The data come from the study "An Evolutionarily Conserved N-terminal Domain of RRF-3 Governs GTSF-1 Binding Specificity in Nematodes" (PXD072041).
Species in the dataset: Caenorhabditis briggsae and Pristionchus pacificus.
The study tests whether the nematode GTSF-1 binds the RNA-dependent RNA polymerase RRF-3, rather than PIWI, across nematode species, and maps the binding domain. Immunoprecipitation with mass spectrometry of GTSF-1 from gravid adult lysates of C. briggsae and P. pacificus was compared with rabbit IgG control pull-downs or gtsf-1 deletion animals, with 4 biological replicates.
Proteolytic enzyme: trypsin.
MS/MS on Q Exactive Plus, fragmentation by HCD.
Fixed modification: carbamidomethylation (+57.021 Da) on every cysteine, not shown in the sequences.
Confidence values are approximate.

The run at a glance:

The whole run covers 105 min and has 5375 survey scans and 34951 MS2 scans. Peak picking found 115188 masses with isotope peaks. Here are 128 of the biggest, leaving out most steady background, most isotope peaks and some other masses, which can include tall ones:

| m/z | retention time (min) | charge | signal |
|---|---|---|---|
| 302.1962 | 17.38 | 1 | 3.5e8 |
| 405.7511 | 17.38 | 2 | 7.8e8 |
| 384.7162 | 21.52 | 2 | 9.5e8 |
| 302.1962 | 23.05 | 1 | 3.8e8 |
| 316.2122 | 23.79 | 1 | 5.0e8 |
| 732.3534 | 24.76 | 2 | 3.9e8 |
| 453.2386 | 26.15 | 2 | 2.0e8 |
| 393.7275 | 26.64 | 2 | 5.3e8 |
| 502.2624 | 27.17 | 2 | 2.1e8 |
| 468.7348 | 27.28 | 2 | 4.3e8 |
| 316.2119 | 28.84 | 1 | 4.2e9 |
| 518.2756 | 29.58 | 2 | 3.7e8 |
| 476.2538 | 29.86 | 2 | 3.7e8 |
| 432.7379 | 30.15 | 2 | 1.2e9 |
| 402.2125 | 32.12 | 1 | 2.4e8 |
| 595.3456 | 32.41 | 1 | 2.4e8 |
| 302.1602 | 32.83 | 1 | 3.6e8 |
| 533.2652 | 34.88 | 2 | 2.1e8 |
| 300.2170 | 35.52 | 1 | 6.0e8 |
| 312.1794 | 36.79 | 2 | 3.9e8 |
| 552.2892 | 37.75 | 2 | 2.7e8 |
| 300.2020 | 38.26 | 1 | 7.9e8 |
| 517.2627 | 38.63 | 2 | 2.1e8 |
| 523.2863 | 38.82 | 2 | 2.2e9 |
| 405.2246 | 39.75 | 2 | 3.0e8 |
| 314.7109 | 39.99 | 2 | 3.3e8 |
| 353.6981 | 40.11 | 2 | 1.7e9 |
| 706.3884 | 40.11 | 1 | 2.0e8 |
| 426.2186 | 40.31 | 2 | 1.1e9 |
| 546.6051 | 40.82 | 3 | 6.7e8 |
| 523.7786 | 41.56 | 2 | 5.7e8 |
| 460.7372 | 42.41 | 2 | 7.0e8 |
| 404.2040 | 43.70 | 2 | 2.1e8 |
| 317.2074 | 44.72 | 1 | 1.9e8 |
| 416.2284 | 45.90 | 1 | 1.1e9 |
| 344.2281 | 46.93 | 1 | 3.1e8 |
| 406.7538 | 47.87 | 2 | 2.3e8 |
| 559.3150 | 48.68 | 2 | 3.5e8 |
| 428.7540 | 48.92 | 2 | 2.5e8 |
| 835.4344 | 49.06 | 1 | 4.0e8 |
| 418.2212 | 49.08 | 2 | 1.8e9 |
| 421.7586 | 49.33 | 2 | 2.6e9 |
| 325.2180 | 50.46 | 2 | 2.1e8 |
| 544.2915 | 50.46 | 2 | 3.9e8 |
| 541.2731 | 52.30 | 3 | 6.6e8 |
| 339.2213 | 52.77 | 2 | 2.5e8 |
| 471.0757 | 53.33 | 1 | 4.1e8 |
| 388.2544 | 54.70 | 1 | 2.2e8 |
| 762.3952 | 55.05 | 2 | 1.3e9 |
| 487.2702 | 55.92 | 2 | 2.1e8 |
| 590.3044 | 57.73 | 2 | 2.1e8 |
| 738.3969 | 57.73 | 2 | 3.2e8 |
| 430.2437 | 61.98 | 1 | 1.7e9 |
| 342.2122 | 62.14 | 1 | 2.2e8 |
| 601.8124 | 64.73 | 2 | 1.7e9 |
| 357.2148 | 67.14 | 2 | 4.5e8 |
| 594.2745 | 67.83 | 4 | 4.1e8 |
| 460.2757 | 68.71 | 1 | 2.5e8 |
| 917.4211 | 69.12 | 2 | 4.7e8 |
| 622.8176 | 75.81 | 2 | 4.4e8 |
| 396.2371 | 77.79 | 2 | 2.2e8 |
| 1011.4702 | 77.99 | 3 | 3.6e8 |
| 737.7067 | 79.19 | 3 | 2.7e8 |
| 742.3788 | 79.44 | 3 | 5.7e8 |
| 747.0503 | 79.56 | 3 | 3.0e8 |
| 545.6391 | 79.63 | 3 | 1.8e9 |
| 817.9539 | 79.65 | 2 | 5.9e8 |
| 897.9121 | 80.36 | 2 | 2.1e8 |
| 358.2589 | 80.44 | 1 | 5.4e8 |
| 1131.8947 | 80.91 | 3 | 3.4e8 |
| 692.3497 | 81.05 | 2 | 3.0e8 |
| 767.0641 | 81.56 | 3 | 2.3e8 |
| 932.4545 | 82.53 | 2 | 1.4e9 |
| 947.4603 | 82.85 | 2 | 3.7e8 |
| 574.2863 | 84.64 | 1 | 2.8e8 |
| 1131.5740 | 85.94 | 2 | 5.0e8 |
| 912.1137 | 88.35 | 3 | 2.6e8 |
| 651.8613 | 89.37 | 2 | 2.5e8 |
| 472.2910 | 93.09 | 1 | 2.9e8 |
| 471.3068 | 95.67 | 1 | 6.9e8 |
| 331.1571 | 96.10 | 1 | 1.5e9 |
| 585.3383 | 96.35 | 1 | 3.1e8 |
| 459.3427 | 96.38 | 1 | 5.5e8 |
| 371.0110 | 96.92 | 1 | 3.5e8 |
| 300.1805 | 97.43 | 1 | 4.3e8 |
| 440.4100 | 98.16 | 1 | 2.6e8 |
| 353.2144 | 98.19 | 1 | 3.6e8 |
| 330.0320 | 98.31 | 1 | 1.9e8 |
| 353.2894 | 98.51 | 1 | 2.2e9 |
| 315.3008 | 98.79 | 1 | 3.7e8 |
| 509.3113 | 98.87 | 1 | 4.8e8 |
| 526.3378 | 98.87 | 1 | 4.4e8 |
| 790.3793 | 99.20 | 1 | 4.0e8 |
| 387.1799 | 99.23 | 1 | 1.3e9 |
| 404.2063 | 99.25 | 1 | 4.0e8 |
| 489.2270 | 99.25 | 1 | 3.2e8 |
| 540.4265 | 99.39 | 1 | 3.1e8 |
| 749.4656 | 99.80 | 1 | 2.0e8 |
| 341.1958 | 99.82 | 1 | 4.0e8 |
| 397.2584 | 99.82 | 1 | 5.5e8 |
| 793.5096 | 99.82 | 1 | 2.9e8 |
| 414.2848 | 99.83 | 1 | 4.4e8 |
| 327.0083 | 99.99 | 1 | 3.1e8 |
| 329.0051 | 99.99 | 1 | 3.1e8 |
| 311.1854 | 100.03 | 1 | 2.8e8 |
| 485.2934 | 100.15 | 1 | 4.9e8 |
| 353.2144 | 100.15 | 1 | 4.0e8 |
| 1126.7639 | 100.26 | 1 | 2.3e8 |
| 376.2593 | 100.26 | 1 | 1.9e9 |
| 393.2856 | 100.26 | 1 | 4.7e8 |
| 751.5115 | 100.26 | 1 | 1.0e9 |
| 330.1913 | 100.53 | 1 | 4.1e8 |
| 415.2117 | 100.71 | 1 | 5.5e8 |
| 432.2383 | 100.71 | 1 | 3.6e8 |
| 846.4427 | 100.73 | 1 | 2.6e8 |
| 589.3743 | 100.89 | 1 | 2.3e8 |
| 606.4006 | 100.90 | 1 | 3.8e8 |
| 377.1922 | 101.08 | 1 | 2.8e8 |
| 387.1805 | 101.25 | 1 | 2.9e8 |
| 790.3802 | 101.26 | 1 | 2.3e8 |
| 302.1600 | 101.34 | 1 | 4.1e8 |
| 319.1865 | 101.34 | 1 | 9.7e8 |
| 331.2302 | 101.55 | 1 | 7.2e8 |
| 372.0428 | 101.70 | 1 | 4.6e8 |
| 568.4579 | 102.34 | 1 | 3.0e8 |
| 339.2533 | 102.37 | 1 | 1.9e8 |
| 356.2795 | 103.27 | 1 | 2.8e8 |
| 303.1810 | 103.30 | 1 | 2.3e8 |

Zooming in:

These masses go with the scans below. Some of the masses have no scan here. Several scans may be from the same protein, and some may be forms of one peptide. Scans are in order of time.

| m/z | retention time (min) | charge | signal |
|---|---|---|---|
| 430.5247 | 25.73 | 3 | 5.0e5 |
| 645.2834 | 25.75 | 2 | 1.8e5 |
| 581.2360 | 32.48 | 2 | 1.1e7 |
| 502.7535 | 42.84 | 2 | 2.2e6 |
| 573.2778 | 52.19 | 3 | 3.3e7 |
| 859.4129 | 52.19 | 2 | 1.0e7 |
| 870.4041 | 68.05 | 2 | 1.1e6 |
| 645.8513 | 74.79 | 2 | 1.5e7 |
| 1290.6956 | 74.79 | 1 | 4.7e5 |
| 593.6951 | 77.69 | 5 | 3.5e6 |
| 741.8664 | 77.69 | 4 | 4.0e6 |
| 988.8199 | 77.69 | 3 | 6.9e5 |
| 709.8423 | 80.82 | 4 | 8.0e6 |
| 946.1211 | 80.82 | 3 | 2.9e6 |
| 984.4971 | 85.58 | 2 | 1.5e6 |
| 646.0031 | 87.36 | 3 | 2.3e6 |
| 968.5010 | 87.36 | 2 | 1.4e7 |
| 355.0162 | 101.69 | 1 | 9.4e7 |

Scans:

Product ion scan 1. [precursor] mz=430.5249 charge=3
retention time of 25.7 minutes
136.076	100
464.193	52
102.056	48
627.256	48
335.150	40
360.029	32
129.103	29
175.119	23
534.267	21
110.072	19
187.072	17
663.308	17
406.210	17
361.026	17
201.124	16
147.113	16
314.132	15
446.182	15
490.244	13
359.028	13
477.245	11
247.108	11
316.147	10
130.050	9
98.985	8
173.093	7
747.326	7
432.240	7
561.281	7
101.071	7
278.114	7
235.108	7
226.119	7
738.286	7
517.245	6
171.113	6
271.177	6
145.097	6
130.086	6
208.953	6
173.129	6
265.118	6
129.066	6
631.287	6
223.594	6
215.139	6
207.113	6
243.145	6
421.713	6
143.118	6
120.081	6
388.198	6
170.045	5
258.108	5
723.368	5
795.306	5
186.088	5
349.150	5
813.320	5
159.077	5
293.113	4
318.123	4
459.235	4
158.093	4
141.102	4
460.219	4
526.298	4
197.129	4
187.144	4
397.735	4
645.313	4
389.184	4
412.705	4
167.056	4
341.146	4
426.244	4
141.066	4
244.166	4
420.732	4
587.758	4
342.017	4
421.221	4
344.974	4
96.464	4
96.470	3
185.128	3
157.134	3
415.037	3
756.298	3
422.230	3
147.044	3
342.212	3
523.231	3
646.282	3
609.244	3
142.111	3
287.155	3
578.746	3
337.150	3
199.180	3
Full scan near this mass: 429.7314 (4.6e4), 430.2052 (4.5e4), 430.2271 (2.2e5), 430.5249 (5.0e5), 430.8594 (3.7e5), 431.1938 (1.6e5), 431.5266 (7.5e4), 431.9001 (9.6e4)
Ion assignments: 175.119: y1 +R, 335.150: y2 +C, 464.193: y3 +E, 627.256: y4 +Y, 314.132: y4 2+, 756.298: y5 +E, 813.320: y6 +G, 243.145: b2 +KN, 406.210: b3 +Y, 477.245: b4 +A, 534.267: b5 +G, 663.308: b6 +E, 158.093: y1-NH3, 318.123: y2-NH3, 446.182: y3-H2O, 223.594: y3-H2O 2+, 609.244: y4-H2O, 738.286: y5-H2O, 795.306: y6-H2O, 226.119: b2-NH3, 388.198: b3-H2O, 389.184: b3-NH3, 459.235: b4-H2O, 460.219: b4-NH3, 517.245: b5-NH3, 646.282: b6-NH3, 101.071: int AG-CO, 129.066: int AG, 159.077: int GE-CO, 187.072: int GE, 207.113: int YA-CO, 235.108: int YA, 258.108: int AGE, 265.118: int EY-CO, 278.114: int NY, 293.113: int EY, 349.150: int NYA, 102.056: immonium E, 136.076: immonium Y
Best candidate: KNYAGEYECR - confident, 99%

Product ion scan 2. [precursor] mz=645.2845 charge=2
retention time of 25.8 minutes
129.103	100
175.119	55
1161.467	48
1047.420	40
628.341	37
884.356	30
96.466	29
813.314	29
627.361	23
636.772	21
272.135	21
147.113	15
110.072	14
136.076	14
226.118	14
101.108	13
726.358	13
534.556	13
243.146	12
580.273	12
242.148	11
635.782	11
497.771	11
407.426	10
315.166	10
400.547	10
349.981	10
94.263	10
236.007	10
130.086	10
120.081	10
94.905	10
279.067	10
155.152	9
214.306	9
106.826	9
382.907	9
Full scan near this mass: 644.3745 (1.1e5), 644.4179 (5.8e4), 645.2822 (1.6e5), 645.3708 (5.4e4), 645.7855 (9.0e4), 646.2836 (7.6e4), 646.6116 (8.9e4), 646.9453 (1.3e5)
The same neutral mass as scan 1, at another charge and at about the same time. Recurring here: that scan's b2, y1 and y6.
Ion assignments: 175.119: y1 +R, 813.314: y6, 884.356: y7 +A, 1047.420: y8 +Y, 1161.467: y9 +N, 243.146: b2 +KN, 226.118: b2-NH3, 101.108: a1, 636.772: p-NH3 2+, 136.076: immonium Y
Best candidate: KNYAGEYECR - confident, 99%

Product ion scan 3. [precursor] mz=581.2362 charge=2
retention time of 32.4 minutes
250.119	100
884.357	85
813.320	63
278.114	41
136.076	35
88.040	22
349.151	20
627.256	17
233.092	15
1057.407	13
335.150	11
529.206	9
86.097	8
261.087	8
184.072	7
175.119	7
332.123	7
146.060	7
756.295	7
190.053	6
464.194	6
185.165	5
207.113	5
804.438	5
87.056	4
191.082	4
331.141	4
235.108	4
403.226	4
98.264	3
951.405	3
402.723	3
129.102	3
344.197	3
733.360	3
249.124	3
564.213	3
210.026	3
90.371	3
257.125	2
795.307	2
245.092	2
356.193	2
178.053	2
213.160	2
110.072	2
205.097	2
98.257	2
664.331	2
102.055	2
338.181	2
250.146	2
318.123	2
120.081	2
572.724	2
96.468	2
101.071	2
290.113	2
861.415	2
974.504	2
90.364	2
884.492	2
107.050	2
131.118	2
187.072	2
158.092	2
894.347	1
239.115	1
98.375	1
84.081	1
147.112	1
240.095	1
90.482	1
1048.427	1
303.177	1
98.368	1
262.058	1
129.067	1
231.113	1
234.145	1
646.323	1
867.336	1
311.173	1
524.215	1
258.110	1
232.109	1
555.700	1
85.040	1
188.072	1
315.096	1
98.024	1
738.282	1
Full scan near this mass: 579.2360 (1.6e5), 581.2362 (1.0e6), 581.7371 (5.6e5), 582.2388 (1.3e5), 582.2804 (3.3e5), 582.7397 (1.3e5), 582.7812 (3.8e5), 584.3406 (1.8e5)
Against scan 1, the neutral mass is about 128.10 Da lighter. Shared peaks include scan 1's y1, y2, y3, y4, y5 and y6. Moved by the same mass: that scan's b3 to 278.114 (b2 here), b4 to 349.151 (b3 here).
Ion assignments: 175.119: y1 +R, 335.150: y2 +C, 464.194: y3 +E, 627.256: y4 +Y, 756.295: y5 +E, 813.320: y6 +G, 884.357: y7 +A, 524.215: y8 2+ +Y, 278.114: b2 +NY, 349.151: b3 +A, 158.092: y1-NH3, 318.123: y2-NH3, 738.282: y5-H2O, 795.307: y6-H2O, 867.336: y7-NH3, 261.087: b2-NH3, 331.141: b3-H2O, 332.123: b3-NH3, 87.056: a1, 250.119: a2, 572.724: p-NH3 2+, 101.071: int AG-CO, 129.067: int AG, 187.072: int GE, 207.113: int YA-CO, 235.108: int YA, 258.110: int AGE, 102.055: immonium E, 136.076: immonium Y
Best candidate: NYAGEYECR - confident, 99%

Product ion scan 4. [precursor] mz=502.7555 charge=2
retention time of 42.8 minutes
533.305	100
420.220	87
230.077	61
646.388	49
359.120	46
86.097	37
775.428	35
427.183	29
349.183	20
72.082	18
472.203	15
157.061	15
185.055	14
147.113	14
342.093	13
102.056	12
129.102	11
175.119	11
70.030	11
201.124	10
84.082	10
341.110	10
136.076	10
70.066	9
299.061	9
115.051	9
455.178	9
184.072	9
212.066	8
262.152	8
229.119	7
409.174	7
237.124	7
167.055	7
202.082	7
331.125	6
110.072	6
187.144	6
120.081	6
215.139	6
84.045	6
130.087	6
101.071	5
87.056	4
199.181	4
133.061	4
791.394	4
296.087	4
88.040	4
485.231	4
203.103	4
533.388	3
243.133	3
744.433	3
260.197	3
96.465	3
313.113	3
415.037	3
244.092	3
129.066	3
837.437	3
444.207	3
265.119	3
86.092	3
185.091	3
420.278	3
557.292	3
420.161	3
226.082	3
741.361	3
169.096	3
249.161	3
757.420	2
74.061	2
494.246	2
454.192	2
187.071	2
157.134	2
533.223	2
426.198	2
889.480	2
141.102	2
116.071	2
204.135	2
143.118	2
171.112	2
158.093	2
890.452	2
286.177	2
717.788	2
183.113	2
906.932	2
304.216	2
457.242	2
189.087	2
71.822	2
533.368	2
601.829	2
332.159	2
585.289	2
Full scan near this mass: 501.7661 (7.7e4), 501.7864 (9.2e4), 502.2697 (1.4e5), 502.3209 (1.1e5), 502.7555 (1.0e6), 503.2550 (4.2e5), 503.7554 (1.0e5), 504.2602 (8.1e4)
Ion assignments: 175.119: y1 +R, 262.152: y2 +S, 349.183: y3 +S, 420.220: y4 +A, 533.305: y5 +I, 646.388: y6 +L, 775.428: y7 +E, 890.452: y8 +N[+0.9840], 230.077: b2 +NN[+0.9840], 359.120: b3 +E, 472.203: b4 +L, 585.289: b5 +I, 158.093: y1-NH3, 332.159: y3-NH3, 757.420: y7-H2O, 212.066: b2-H2O, 341.110: b3-H2O, 342.093: b3-NH3, 454.192: b4-H2O, 455.178: b4-NH3, 87.056: a1, 202.082: a2, 331.125: a3, 444.207: a4, 557.292: a5, 215.139: int EL-CO, 243.133: int EL, 84.045: immonium E-H2O, 86.097: immonium L/I, 102.056: immonium E
Best candidate: NN[+0.9840]ELIASSR - likely, 70% or N[+0.9840]NELIASSR - unlikely, 25%
The site of the modification is ambiguous.

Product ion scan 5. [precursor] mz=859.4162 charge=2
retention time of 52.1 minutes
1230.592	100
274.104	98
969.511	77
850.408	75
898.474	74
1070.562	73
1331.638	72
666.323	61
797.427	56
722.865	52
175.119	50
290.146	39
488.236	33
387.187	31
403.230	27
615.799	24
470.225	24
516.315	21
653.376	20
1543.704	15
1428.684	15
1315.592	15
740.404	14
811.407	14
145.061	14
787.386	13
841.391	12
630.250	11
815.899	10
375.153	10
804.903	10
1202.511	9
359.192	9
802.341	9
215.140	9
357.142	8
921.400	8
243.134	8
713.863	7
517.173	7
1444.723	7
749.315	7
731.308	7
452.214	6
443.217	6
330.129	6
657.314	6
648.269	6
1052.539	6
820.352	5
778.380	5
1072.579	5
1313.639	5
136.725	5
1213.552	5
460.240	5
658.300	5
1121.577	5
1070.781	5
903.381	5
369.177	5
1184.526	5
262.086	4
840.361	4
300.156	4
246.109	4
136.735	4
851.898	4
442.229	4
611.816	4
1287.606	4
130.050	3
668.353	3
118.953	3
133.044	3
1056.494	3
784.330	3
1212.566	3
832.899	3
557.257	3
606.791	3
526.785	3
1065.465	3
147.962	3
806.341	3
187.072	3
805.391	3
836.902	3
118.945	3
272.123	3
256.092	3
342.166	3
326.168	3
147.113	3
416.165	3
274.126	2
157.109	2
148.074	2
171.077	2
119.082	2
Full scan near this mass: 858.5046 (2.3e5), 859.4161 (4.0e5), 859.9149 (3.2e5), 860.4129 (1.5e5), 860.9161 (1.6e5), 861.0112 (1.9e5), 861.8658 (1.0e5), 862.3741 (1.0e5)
Ion assignments: 175.119: y1 +R, 290.146: y2 +D, 403.230: y3 +I, 516.315: y4 +L, 653.376: y5 +H, 740.404: y6 +S, 797.427: y7 +G, 898.474: y8 +T, 969.511: y9 +A, 1070.562: y10 +T, 1230.592: y11 +C, 615.799: y11 2+, 1331.638: y12 +T, 666.323: y12 2+, 1444.723: y13 +L, 722.865: y13 2+, 787.386: y14 2+ +E, 815.899: y15 2+ +G, 145.061: b2 +SG, 274.104: b3 +E, 387.187: b4 +L, 488.236: b5 +T, 648.269: b6 +C, 749.315: b7 +T, 820.352: b8 +A, 921.400: b9 +T, 1202.511: b12 +GSH, 1315.592: b13 +L, 658.300: b13 2+, 1428.684: b14 +I, 1543.704: b15 +D, 157.109: y1-H2O, 606.791: y11-H2O 2+, 1313.639: y12-H2O, 657.314: y12-H2O 2+, 713.863: y13-H2O 2+, 778.380: y14-H2O 2+, 256.092: b3-H2O, 369.177: b4-H2O, 470.225: b5-H2O, 630.250: b6-H2O, 731.308: b7-H2O, 802.341: b8-H2O, 903.381: b9-H2O, 246.109: a3, 359.192: a4, 460.240: a5, 1287.606: a13, 850.408: p-H2O 2+, 187.072: int GE, 215.140: int LT, 243.134: int EL, 262.086: int TC, 300.156: int GEL, 133.044: immonium C(cam)
Best candidate: SGELTCTATGSHLIDR - confident, 99%

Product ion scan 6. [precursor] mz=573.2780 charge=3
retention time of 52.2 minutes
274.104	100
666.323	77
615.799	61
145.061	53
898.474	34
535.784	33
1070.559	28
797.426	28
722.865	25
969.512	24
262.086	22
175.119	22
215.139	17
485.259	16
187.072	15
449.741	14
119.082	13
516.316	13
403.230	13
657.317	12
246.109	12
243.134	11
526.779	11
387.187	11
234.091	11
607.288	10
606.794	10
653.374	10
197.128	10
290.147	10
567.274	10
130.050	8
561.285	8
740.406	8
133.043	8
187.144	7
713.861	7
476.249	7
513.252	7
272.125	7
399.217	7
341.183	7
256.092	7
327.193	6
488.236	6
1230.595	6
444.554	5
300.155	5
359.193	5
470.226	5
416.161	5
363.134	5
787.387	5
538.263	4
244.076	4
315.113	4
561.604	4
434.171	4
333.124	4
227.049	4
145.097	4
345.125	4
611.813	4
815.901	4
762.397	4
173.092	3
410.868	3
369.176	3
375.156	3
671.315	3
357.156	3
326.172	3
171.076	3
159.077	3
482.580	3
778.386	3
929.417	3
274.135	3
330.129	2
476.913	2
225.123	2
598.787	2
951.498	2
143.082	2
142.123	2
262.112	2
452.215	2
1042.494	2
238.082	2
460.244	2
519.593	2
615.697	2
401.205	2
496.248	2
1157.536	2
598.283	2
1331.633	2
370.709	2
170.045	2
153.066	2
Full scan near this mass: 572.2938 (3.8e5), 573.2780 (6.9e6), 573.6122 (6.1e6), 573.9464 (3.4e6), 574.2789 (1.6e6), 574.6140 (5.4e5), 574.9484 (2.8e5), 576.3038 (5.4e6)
Same neutral mass as scan 5, at another charge and at about the same time. Shared peaks include scan 5's y10, y11, y11 2+, y12, y12 2+, y13 2+, y14 2+ and y15 2+.
Ion assignments: 175.119: y1 +R, 290.147: y2 +D, 403.230: y3 +I, 516.316: y4 +L, 653.374: y5 +H, 327.193: y5 2+, 740.406: y6 +S, 370.709: y6 2+, 797.426: y7 +G, 399.217: y7 2+, 898.474: y8 +T, 449.741: y8 2+, 969.512: y9 +A, 485.259: y9 2+, 1070.559: y10 +T, 535.784: y10 2+, 1230.595: y11 +C, 615.799: y11 2+, 1331.633: y12 +T, 666.323: y12 2+, 722.865: y13 2+ +L, 787.387: y14 2+ +E, 815.901: y15 2+ +G, 145.061: b2 +SG, 274.104: b3 +E, 387.187: b4 +L, 488.236: b5 +T, 951.498: y9-H2O, 526.779: y10-H2O 2+, 606.794: y11-H2O 2+, 607.288: y11-NH3 2+, 657.317: y12-H2O 2+, 713.861: y13-H2O 2+, 778.386: y14-H2O 2+, 256.092: b3-H2O, 369.176: b4-H2O, 470.226: b5-H2O, 246.109: a3, 359.193: a4, 460.244: a5, 567.274: p-H2O 3+, 145.097: int TA-CO, 159.077: int TG, 173.092: int TA, 187.072: int GE, 187.144: int LT-CO, 197.128: int LT-H2O, 215.139: int LT, 225.123: int EL-H2O, 234.091: int TC-CO, 243.134: int EL, 244.076: int TC-H2O, 262.086: int TC, 300.155: int GEL, 315.113: int CTA-H2O, 333.124: int CTA, 345.125: int TCT-H2O, 363.134: int TCT, 401.205: int GELT, 434.171: int TCTA, 133.043: immonium C(cam)
Best candidate: SGELTCTATGSHLIDR - confident, 99%

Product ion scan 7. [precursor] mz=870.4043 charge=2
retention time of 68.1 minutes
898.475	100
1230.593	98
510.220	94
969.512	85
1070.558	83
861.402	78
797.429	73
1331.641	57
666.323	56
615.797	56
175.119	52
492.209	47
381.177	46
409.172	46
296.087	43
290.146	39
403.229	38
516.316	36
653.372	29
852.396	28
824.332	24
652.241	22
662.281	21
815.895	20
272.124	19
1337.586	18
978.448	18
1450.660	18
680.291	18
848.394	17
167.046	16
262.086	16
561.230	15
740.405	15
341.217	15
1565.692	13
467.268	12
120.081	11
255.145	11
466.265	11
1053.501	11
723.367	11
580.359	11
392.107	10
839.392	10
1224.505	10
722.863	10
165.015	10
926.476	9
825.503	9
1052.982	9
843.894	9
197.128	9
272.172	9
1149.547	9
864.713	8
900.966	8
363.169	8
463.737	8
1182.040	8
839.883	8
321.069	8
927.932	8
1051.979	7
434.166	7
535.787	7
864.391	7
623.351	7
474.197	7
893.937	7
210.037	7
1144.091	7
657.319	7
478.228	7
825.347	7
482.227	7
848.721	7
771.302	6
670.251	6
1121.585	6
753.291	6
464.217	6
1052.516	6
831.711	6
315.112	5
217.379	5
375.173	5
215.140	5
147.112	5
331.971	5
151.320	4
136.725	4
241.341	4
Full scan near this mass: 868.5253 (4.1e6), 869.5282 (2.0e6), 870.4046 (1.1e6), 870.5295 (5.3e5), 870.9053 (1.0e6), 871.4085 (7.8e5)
Ion assignments: nothing assigned
Best candidate: none found

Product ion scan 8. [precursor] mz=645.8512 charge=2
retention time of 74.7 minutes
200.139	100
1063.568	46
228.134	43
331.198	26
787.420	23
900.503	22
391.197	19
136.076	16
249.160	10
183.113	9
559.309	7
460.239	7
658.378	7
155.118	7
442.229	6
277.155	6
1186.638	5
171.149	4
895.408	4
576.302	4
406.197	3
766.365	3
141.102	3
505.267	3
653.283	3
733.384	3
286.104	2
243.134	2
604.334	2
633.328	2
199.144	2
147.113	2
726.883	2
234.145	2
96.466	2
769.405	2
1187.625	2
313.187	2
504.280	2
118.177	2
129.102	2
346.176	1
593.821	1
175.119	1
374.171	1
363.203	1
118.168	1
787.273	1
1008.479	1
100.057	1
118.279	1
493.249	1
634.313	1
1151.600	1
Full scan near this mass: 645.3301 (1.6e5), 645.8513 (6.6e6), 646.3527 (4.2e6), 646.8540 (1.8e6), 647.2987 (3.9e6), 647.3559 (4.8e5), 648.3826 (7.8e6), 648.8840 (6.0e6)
Ion assignments: 147.113: y1 +K, 234.145: y2 +S, 331.198: y3 +P, 460.239: y4 +E, 559.309: y5 +V, 658.378: y6 +V, 787.420: y7 +E, 900.503: y8 +I, 1063.568: y9 +Y, 228.134: b2 +NI, 391.197: b3 +Y, 504.280: b4 +I, 633.328: b5 +E, 129.102: y1-H2O, 313.187: y3-H2O, 442.229: y4-H2O, 769.405: y7-H2O, 374.171: b3-NH3, 200.139: a2, 363.203: a3, 171.149: int VV-CO, 199.144: int VV, 243.134: int IE, 249.160: int IY-CO, 277.155: int IY, 406.197: int YIE, 505.267: int YIEV, 136.076: immonium Y
Best candidate: NIYIEVVEPSK - confident, 99%

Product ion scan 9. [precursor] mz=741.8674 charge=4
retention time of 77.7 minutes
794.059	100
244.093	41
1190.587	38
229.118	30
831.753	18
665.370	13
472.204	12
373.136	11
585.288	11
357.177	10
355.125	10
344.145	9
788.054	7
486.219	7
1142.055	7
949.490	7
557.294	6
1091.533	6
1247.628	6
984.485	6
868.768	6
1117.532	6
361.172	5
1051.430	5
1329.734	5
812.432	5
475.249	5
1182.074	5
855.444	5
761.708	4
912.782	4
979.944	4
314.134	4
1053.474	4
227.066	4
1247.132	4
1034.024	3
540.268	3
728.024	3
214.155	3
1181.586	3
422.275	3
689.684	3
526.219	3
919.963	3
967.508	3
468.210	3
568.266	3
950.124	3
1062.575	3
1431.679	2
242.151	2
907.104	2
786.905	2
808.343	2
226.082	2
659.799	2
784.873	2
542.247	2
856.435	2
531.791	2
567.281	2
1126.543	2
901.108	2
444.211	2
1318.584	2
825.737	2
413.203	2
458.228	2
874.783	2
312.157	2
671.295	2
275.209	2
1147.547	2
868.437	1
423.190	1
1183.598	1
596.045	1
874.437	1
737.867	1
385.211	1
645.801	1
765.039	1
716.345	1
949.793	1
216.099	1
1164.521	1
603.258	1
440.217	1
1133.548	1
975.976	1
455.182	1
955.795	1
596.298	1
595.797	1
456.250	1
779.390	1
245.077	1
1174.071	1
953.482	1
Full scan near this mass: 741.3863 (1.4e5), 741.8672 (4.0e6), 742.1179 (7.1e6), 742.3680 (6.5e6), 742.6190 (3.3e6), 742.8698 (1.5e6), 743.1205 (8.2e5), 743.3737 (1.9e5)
Ion assignments: 275.209: y2 +KK, 422.275: y3 +F, 812.432: y6 +FNE, 949.490: y7 +H, 475.249: y7 2+, 1062.575: y8 +L, 531.791: y8 2+, 1329.734: y11 +PGL, 855.444: y14 2+ +HNE, 919.963: y15 2+ +E, 984.485: y16 2+ +E, 1034.024: y17 2+ +V, 689.684: y17 3+, 1091.533: y18 2+ +D, 728.024: y18 3+, 1142.055: y19 2+ +T, 761.708: y19 3+, 1190.587: y20 2+ +P, 794.059: y20 3+, 1247.132: y21 2+ +L, 831.753: y21 3+, 874.437: y22 3+ +Q, 912.782: y23 3+ +D, 955.795: y24 3+ +E, 229.118: b2 +VE, 344.145: b3 +D, 472.204: b4 +Q, 585.288: b5 +L, 975.976: y16-NH3 2+, 1133.548: y19-NH3 2+, 1181.586: y20-H2O 2+, 1182.074: y20-NH3 2+, 455.182: b4-NH3, 567.281: b5-H2O, 568.266: b5-NH3, 444.211: a4, 557.294: a5, 214.155: int QL-CO, 216.099: int DQ-CO, 227.066: int ED-H2O, 242.151: int QL, 244.093: int DQ, 245.077: int ED, 314.134: int PTD, 355.125: int EDQ-H2O, 357.177: int DQL, 373.136: int EDQ, 413.203: int PTDV, 486.219: int EDQL, 542.247: int PTDVE, 1247.628: y21 2+ isotope
Best candidate: VEDQLPTDVEEHNEPGLLHFNEFKK - confident, 99%

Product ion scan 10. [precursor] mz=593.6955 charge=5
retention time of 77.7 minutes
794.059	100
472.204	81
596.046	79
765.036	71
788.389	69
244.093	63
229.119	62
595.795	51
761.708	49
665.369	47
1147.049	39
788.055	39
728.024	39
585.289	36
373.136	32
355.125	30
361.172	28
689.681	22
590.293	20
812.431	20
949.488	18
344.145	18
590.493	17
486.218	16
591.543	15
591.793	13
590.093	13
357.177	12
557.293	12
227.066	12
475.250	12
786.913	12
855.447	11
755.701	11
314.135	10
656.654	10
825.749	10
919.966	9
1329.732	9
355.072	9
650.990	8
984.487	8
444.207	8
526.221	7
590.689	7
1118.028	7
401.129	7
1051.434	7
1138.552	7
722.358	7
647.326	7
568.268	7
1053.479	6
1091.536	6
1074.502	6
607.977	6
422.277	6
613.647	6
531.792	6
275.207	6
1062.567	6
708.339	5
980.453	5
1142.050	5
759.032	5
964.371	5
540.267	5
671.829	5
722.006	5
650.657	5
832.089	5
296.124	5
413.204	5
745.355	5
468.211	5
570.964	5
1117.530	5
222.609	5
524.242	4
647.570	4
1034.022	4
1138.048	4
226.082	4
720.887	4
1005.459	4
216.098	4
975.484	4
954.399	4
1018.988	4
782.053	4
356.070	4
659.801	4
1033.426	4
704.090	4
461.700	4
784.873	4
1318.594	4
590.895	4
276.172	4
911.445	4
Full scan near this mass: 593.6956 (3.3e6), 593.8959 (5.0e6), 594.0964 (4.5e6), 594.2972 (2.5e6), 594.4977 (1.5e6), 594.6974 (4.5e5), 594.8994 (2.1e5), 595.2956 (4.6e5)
The same neutral mass as scan 9, in a different charge state and at about the same time. Shared peaks include that scan's y16 2+, y17 2+, y17 3+, y18 2+, y18 3+, y19 2+, y19 3+ and y20 3+.
Ion assignments: 275.207: y2 +KK, 422.277: y3 +F, 665.369: y5 +NE, 812.431: y6 +F, 949.488: y7 +H, 475.250: y7 2+, 1062.567: y8 +L, 531.792: y8 2+, 1329.732: y11 +PGL, 786.913: y13 2+ +NE, 855.447: y14 2+ +H, 919.966: y15 2+ +E, 613.647: y15 3+, 984.487: y16 2+ +E, 656.654: y16 3+, 1034.022: y17 2+ +V, 689.681: y17 3+, 1091.536: y18 2+ +D, 728.024: y18 3+, 1142.050: y19 2+ +T, 761.708: y19 3+, 794.059: y20 3+ +P, 229.119: b2 +VE, 344.145: b3 +D, 472.204: b4 +Q, 585.289: b5 +L, 720.887: y12-H2O 2+, 911.445: y15-NH3 2+, 975.484: y16-H2O 2+, 568.268: b5-NH3, 980.453: b9-NH3, 444.207: a4, 557.293: a5, 590.093: p-H2O 5+, 590.293: p-NH3 5+, 216.098: int DQ-CO, 244.093: int DQ, 276.172: int FK, 296.124: int PTD-H2O, 314.135: int PTD, 355.125: int EDQ-H2O, 357.177: int DQL, 373.136: int EDQ, 413.204: int PTDV, 486.218: int EDQL, 590.493: p-NH3 5+ isotope, 590.689: p-NH3 5+ 2nd isotope, 590.895: p-NH3 5+ 3rd isotope
Best candidate: VEDQLPTDVEEHNEPGLLHFNEFKK - confident, 99%

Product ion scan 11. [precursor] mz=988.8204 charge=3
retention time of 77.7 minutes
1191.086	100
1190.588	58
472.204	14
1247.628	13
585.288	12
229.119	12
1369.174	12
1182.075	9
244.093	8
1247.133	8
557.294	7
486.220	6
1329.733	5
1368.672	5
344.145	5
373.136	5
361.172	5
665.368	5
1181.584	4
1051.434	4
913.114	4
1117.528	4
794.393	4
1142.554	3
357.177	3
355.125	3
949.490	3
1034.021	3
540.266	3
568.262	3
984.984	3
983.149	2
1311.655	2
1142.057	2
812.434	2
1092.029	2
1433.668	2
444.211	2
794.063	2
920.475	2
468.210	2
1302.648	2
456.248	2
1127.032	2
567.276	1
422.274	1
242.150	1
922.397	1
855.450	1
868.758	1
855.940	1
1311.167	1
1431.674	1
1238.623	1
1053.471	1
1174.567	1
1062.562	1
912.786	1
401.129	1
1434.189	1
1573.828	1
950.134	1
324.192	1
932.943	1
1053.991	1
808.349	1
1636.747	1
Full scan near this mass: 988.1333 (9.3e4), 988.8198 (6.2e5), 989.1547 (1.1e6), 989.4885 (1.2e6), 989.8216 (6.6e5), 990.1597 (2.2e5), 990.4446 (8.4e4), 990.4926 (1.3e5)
Same neutral mass as scan 9, in a different charge state and at about the same time. The peaks in common include scan 9's y8, y11, y14 2+, y17 2+, y19 2+, y20 2+, y21 2+ and y23 3+.
Ion assignments: 422.274: y3 +FKK, 665.368: y5 +NE, 812.434: y6 +F, 949.490: y7 +H, 1062.562: y8 +L, 1329.733: y11 +PGL, 855.450: y14 2+ +HNE, 1034.021: y17 2+ +VEE, 1142.057: y19 2+ +TD, 1190.588: y20 2+ +P, 1247.133: y21 2+ +L, 1311.167: y22 2+ +Q, 1368.672: y23 2+ +D, 912.786: y23 3+, 229.119: b2 +VE, 344.145: b3 +D, 472.204: b4 +Q, 585.288: b5 +L, 1181.584: y20-H2O 2+, 1182.075: y20-NH3 2+, 1238.623: y21-NH3 2+, 1302.648: y22-NH3 2+, 567.276: b5-H2O, 568.262: b5-NH3, 444.211: a4, 557.294: a5, 983.149: p-NH3 3+, 242.150: int QL, 244.093: int DQ, 355.125: int EDQ-H2O, 357.177: int DQL, 373.136: int EDQ, 486.220: int EDQL, 913.114: y23 3+ isotope, 1142.554: y19 2+ isotope, 1191.086: y20 2+ isotope, 1247.628: y21 2+ isotope, 1369.174: y23 2+ isotope
Best candidate: VEDQLPTDVEEHNEPGLLHFNEFKK - confident, 99%

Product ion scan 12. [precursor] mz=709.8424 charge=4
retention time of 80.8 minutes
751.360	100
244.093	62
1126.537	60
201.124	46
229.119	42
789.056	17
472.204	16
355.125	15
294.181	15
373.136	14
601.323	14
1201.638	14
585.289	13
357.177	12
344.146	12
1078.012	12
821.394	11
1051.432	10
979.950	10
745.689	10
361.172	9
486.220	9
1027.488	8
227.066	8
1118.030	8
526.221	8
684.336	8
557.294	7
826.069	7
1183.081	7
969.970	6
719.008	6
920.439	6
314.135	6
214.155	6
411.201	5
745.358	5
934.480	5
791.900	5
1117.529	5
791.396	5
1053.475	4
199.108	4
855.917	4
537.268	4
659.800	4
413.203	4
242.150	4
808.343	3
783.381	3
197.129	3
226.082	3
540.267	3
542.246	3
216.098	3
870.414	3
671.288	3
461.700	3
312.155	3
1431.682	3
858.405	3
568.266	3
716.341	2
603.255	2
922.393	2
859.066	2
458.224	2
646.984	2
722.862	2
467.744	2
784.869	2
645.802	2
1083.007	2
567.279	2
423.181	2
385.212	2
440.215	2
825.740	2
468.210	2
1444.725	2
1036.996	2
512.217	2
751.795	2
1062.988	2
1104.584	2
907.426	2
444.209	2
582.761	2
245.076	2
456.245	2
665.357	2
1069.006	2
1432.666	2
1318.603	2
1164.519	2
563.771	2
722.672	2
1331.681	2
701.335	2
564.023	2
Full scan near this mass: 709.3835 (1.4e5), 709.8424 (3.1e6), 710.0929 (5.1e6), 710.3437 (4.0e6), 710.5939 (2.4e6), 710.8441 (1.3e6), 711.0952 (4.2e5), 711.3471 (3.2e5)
Relative to scan 11, this peptide measures about 128.10 Da lighter. Shared peaks include that scan's b2, b3, b4 and b5. Moved by the same mass: that scan's y3 to 294.181 (y2 here), y5 to 537.268 (y4 here), y6 to 684.336 (y5 here), y7 to 821.394 (y6 here), y8 to 934.480 (y7 here).
Ion assignments: 294.181: y2 +FK, 537.268: y4 +NE, 684.336: y5 +F, 821.394: y6 +H, 411.201: y6 2+, 934.480: y7 +L, 467.744: y7 2+, 1104.584: y9 +GL, 1201.638: y10 +P, 601.323: y10 2+, 1444.725: y12 +NE, 722.862: y12 2+, 791.396: y13 2+ +H, 855.917: y14 2+ +E, 920.439: y15 2+ +E, 969.970: y16 2+ +V, 646.984: y16 3+, 1027.488: y17 2+ +D, 1078.012: y18 2+ +T, 719.008: y18 3+, 751.360: y19 3+ +P, 1183.081: y20 2+ +L, 789.056: y20 3+, 229.119: b2 +VE, 344.146: b3 +D, 472.204: b4 +Q, 585.289: b5 +L, 1126.537: b10, 1069.006: y18-H2O 2+, 1117.529: y19-H2O 2+, 1118.030: y19-NH3 2+, 567.279: b5-H2O, 568.266: b5-NH3, 201.124: a2, 444.209: a4, 557.294: a5, 199.108: int PT, 214.155: int QL-CO, 216.098: int DQ-CO, 227.066: int ED-H2O, 242.150: int QL, 244.093: int DQ, 245.076: int ED, 314.135: int PTD, 355.125: int EDQ-H2O, 357.177: int DQL, 373.136: int EDQ, 413.203: int PTDV, 486.220: int EDQL, 542.246: int PTDVE, 671.288: int PTDVEE, 791.900: y13 2+ isotope
Best candidate: VEDQLPTDVEEHNEPGLLHFNEFK - confident, 99%

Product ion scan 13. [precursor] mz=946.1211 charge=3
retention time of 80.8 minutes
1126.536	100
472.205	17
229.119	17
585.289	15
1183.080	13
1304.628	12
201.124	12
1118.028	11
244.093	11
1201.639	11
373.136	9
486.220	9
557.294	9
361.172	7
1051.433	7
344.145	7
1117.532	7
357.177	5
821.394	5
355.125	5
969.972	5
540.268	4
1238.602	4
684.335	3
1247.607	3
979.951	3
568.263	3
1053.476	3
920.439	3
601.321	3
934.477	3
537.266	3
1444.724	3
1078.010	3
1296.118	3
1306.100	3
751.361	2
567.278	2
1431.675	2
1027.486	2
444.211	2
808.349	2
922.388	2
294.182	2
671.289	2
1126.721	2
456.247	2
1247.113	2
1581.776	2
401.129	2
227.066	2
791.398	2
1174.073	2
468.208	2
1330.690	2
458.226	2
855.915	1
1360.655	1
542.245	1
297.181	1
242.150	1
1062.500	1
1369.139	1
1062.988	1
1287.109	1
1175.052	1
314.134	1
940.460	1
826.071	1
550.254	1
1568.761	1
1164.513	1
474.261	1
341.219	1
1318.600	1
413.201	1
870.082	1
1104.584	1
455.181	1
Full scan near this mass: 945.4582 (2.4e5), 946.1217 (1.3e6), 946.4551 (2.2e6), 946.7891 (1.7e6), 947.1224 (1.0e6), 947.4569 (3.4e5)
Same neutral mass as scan 12, in a different charge state and at about the same time. Recurring here: scan 12's y12, y13 2+, y14 2+, y15 2+, y16 2+, y17 2+, y18 2+ and y20 2+.
Ion assignments: 294.182: y2 +FK, 537.266: y4 +NE, 684.335: y5 +F, 821.394: y6 +H, 934.477: y7 +L, 1104.584: y9 +GL, 1201.639: y10 +P, 601.321: y10 2+, 1330.690: y11 +E, 1444.724: y12 +N, 1581.776: y13 +H, 791.398: y13 2+, 855.915: y14 2+ +E, 920.439: y15 2+ +E, 969.972: y16 2+ +V, 1027.486: y17 2+ +D, 1078.010: y18 2+ +T, 1183.080: y20 2+ +LP, 1247.113: y21 2+ +Q, 1304.628: y22 2+ +D, 870.082: y22 3+, 1369.139: y23 2+ +E, 229.119: b2 +VE, 344.145: b3 +D, 472.205: b4 +Q, 585.289: b5 +L, 1126.536: b10, 1117.532: y19-H2O 2+, 1118.028: y19-NH3 2+, 1174.073: y20-H2O 2+, 1238.602: y21-NH3 2+, 1296.118: y22-NH3 2+, 455.181: b4-NH3, 567.278: b5-H2O, 568.263: b5-NH3, 201.124: a2, 444.211: a4, 557.294: a5, 242.150: int QL, 244.093: int DQ, 314.134: int PTD, 355.125: int EDQ-H2O, 357.177: int DQL, 373.136: int EDQ, 413.201: int PTDV, 486.220: int EDQL, 542.245: int PTDVE, 671.289: int PTDVEE, 1247.607: y21 2+ isotope
Best candidate: VEDQLPTDVEEHNEPGLLHFNEFK - confident, 99%

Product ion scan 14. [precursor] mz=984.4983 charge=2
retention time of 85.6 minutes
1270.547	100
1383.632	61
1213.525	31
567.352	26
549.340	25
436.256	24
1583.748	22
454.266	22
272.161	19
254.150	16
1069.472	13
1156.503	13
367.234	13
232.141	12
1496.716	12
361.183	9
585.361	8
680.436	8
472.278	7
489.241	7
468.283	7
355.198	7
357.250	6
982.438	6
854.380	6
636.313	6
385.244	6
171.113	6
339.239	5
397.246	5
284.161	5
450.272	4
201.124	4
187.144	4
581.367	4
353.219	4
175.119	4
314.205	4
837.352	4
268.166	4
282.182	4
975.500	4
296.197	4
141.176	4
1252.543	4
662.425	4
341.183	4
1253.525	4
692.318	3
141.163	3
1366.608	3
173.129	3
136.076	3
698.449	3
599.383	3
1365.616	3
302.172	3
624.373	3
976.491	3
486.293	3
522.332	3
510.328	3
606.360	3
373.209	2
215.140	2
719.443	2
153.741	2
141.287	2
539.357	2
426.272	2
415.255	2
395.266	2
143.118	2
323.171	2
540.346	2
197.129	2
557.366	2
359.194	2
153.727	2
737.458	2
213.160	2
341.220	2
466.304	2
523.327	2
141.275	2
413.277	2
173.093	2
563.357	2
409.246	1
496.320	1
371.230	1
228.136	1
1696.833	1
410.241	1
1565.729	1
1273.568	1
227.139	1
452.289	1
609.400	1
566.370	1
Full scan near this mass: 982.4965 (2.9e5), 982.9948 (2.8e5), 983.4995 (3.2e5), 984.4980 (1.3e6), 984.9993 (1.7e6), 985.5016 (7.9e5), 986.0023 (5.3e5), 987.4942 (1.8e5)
Ion assignments: 175.119: y1 +R, 232.141: y2 +G, 361.183: y3 +E, 489.241: y4 +Q, 636.313: y5 +F, 854.380: y6 +W[+31.9898], 982.438: y7 +Q, 1069.472: y8 +S, 1156.503: y9 +S, 1213.525: y10 +G, 1270.547: y11 +G, 1383.632: y12 +L, 692.318: y12 2+, 1496.716: y13 +I, 1583.748: y14 +S, 1696.833: y15 +I, 171.113: b2 +VA, 272.161: b3 +T, 385.244: b4 +I, 472.278: b5 +S, 585.361: b6 +I, 698.449: b7 +L, 837.352: y6-NH3, 1252.543: y11-H2O, 1253.525: y11-NH3, 1365.616: y12-H2O, 1366.608: y12-NH3, 1565.729: y14-H2O, 254.150: b3-H2O, 367.234: b4-H2O, 454.266: b5-H2O, 567.352: b6-H2O, 680.436: b7-H2O, 737.458: b8-H2O, 143.118: a2, 357.250: a4, 557.366: a6, 975.500: p-H2O 2+, 173.093: int AT, 173.129: int IS-CO, 187.144: int TI-CO, 197.129: int TI-H2O, 201.124: int IS, 215.140: int TI, 228.136: int LGG, 284.161: int TIS-H2O, 296.197: int ISI-H2O, 302.172: int TIS, 314.205: int ISI, 341.220: int ILGG, 371.230: int SILG, 373.209: int ATIS, 415.255: int TISI
Best candidate: VATISILGGSSQW[+31.9898]FQEGR - probable, 90%

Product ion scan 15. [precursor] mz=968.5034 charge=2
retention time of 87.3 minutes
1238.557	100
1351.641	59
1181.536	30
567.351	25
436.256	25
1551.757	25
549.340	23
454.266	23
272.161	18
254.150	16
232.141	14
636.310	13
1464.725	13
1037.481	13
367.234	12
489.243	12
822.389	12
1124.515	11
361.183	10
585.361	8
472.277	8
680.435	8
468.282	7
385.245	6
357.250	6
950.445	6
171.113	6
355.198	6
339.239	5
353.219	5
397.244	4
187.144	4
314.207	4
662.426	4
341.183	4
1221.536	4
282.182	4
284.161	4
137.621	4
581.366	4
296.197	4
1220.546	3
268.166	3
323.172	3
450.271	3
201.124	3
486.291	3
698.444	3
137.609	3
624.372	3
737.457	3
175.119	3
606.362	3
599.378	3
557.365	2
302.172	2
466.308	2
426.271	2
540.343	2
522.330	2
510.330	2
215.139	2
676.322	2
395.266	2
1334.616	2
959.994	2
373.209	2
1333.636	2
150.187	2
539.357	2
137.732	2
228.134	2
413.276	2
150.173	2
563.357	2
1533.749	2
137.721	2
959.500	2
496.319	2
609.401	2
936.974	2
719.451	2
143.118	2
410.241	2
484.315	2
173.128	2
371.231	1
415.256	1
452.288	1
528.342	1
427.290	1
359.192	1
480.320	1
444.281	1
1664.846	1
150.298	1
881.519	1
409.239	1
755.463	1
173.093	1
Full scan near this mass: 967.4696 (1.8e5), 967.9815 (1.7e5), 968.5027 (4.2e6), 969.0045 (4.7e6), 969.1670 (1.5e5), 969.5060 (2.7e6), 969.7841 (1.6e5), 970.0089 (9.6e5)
Relative to scan 14, the neutral mass is about 31.99 Da lighter. Recurring here: scan 14's b5, b6, b7, y1, y2, y3, y4 and y5. Shifted by that mass: that scan's y6 to 822.389, y7 to 950.445, y8 to 1037.481, y9 to 1124.515, y10 to 1181.536.
Ion assignments: 175.119: y1 +R, 232.141: y2 +G, 361.183: y3 +E, 489.243: y4 +Q, 636.310: y5 +F, 822.389: y6 +W, 950.445: y7 +Q, 1037.481: y8 +S, 1124.515: y9 +S, 1181.536: y10 +G, 1238.557: y11 +G, 1351.641: y12 +L, 676.322: y12 2+, 1464.725: y13 +I, 1551.757: y14 +S, 1664.846: y15 +I, 171.113: b2 +VA, 272.161: b3 +T, 385.245: b4 +I, 472.277: b5 +S, 585.361: b6 +I, 698.444: b7 +L, 755.463: b8 +G, 1220.546: y11-H2O, 1221.536: y11-NH3, 1333.636: y12-H2O, 1334.616: y12-NH3, 1533.749: y14-H2O, 254.150: b3-H2O, 367.234: b4-H2O, 454.266: b5-H2O, 567.351: b6-H2O, 680.435: b7-H2O, 737.457: b8-H2O, 881.519: b10-H2O, 143.118: a2, 357.250: a4, 444.281: a5, 557.365: a6, 959.500: p-H2O 2+, 959.994: p-NH3 2+, 173.093: int AT, 173.128: int IS-CO, 187.144: int TI-CO, 201.124: int IS, 215.139: int TI, 228.134: int LGG, 284.161: int TIS-H2O, 296.197: int ISI-H2O, 302.172: int TIS, 314.207: int ISI, 371.231: int SILG, 373.209: int ATIS, 415.256: int TISI, 427.290: int ISIL
Best candidate: VATISILGGSSQWFQEGR - confident, 99%

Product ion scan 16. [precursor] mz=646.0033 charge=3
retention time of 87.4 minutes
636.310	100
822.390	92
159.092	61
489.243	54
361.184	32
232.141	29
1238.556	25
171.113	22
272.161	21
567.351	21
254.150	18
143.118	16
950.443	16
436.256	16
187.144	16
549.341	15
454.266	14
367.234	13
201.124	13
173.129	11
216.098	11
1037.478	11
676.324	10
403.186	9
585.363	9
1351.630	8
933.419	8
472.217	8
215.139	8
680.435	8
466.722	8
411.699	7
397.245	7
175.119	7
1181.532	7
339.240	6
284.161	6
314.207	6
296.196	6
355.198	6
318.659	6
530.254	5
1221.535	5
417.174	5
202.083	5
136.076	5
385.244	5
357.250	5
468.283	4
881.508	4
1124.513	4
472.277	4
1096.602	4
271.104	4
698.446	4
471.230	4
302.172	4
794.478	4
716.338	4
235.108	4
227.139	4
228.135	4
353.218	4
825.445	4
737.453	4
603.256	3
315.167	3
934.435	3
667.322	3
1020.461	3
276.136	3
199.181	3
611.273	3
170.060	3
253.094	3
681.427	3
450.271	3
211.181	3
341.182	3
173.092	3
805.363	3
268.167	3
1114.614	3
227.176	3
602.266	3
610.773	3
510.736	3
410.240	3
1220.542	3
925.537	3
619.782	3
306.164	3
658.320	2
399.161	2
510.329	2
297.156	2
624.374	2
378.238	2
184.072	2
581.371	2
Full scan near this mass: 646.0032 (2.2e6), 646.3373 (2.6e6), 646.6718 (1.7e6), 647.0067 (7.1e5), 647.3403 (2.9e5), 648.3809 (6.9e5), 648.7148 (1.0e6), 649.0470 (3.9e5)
Same neutral mass as scan 15, in a different charge state and at about the same time. The peaks in common include that scan's y6, y7, y8, y9, y10, y11, y12 and y12 2+.
Ion assignments: 175.119: y1 +R, 232.141: y2 +G, 361.184: y3 +E, 489.243: y4 +Q, 636.310: y5 +F, 318.659: y5 2+, 822.390: y6 +W, 411.699: y6 2+, 950.443: y7 +Q, 1037.478: y8 +S, 1124.513: y9 +S, 1181.532: y10 +G, 1238.556: y11 +G, 619.782: y11 2+, 1351.630: y12 +L, 676.324: y12 2+, 171.113: b2 +VA, 272.161: b3 +T, 385.244: b4 +I, 472.277: b5 +S, 585.363: b6 +I, 698.446: b7 +L, 1114.614: b12, 471.230: y4-H2O, 472.217: y4-NH3, 805.363: y6-NH3, 403.186: y6-NH3 2+, 933.419: y7-NH3, 466.722: y7-H2O 2+, 1020.461: y8-NH3, 510.736: y8-NH3 2+, 1220.542: y11-H2O, 1221.535: y11-NH3, 610.773: y11-H2O 2+, 611.273: y11-NH3 2+, 667.322: y12-H2O 2+, 254.150: b3-H2O, 367.234: b4-H2O, 454.266: b5-H2O, 567.351: b6-H2O, 680.435: b7-H2O, 737.453: b8-H2O, 794.478: b9-H2O, 881.508: b10-H2O, 1096.602: b12-H2O, 143.118: a2, 357.250: a4, 173.092: int AT, 173.129: int IS-CO, 184.072: int GGS-H2O, 187.144: int TI-CO, 199.181: int IL-CO, 201.124: int IS, 202.083: int GGS, 215.139: int TI, 216.098: int SQ, 227.176: int IL, 228.135: int LGG, 276.136: int FQ, 284.161: int TIS-H2O, 296.196: int ISI-H2O, 302.172: int TIS, 314.207: int ISI, 315.167: int LGGS, 159.092: immonium W
Best candidate: VATISILGGSSQWFQEGR - confident, 99%

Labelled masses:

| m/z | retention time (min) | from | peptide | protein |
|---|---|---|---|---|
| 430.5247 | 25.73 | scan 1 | KNYAGEYECR | Basement membrane-specific heparan sulfate proteoglycan core protein (A0A8R1YA67) |
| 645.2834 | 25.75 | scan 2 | KNYAGEYECR | Basement membrane-specific heparan sulfate proteoglycan core protein (A0A8R1YA67) |
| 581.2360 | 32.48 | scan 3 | NYAGEYECR | Basement membrane-specific heparan sulfate proteoglycan core protein (A0A8R1YA67) |
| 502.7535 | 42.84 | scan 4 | NN[+0.9840]ELIASSR (site uncertain) | Basement membrane-specific heparan sulfate proteoglycan core protein (A0A8R1YA67) |
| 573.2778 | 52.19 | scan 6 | SGELTCTATGSHLIDR | Basement membrane-specific heparan sulfate proteoglycan core protein (A0A8R1YA67) |
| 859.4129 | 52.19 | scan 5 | SGELTCTATGSHLIDR | Basement membrane-specific heparan sulfate proteoglycan core protein (A0A8R1YA67) |
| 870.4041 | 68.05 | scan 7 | unassigned | - |
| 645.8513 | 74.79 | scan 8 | NIYIEVVEPSK | Basement membrane-specific heparan sulfate proteoglycan core protein (A0A8R1YA67) |
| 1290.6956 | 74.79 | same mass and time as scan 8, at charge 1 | NIYIEVVEPSK | Basement membrane-specific heparan sulfate proteoglycan core protein (A0A8R1YA67) |
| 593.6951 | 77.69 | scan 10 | VEDQLPTDVEEHNEPGLLHFNEFKK | Basement membrane-specific heparan sulfate proteoglycan core protein (A0A8R1YA67) |
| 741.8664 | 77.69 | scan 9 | VEDQLPTDVEEHNEPGLLHFNEFKK | Basement membrane-specific heparan sulfate proteoglycan core protein (A0A8R1YA67) |
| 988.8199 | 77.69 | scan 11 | VEDQLPTDVEEHNEPGLLHFNEFKK | Basement membrane-specific heparan sulfate proteoglycan core protein (A0A8R1YA67) |
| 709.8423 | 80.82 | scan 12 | VEDQLPTDVEEHNEPGLLHFNEFK | Basement membrane-specific heparan sulfate proteoglycan core protein (A0A8R1YA67) |
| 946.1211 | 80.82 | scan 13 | VEDQLPTDVEEHNEPGLLHFNEFK | Basement membrane-specific heparan sulfate proteoglycan core protein (A0A8R1YA67) |
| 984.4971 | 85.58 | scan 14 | VATISILGGSSQW[+31.9898]FQEGR | Basement membrane-specific heparan sulfate proteoglycan core protein (A0A8R1YA67) |
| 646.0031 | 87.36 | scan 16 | VATISILGGSSQWFQEGR | Basement membrane-specific heparan sulfate proteoglycan core protein (A0A8R1YA67) |
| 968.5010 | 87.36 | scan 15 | VATISILGGSSQWFQEGR | Basement membrane-specific heparan sulfate proteoglycan core protein (A0A8R1YA67) |
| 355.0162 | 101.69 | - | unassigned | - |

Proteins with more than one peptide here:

- Scans 1, 2, 3, 4, 5, 6, 8, 9, 10, 11, 12, 13, 14, 15 and 16: 8 peptides of Basement membrane-specific heparan sulfate proteoglycan core protein (WBGene00099475, A0A8R1YA67, Pristionchus pacificus). These scans cover residues 2789-2833, 2839-2872 and 2876-2884 of its 4748 residues.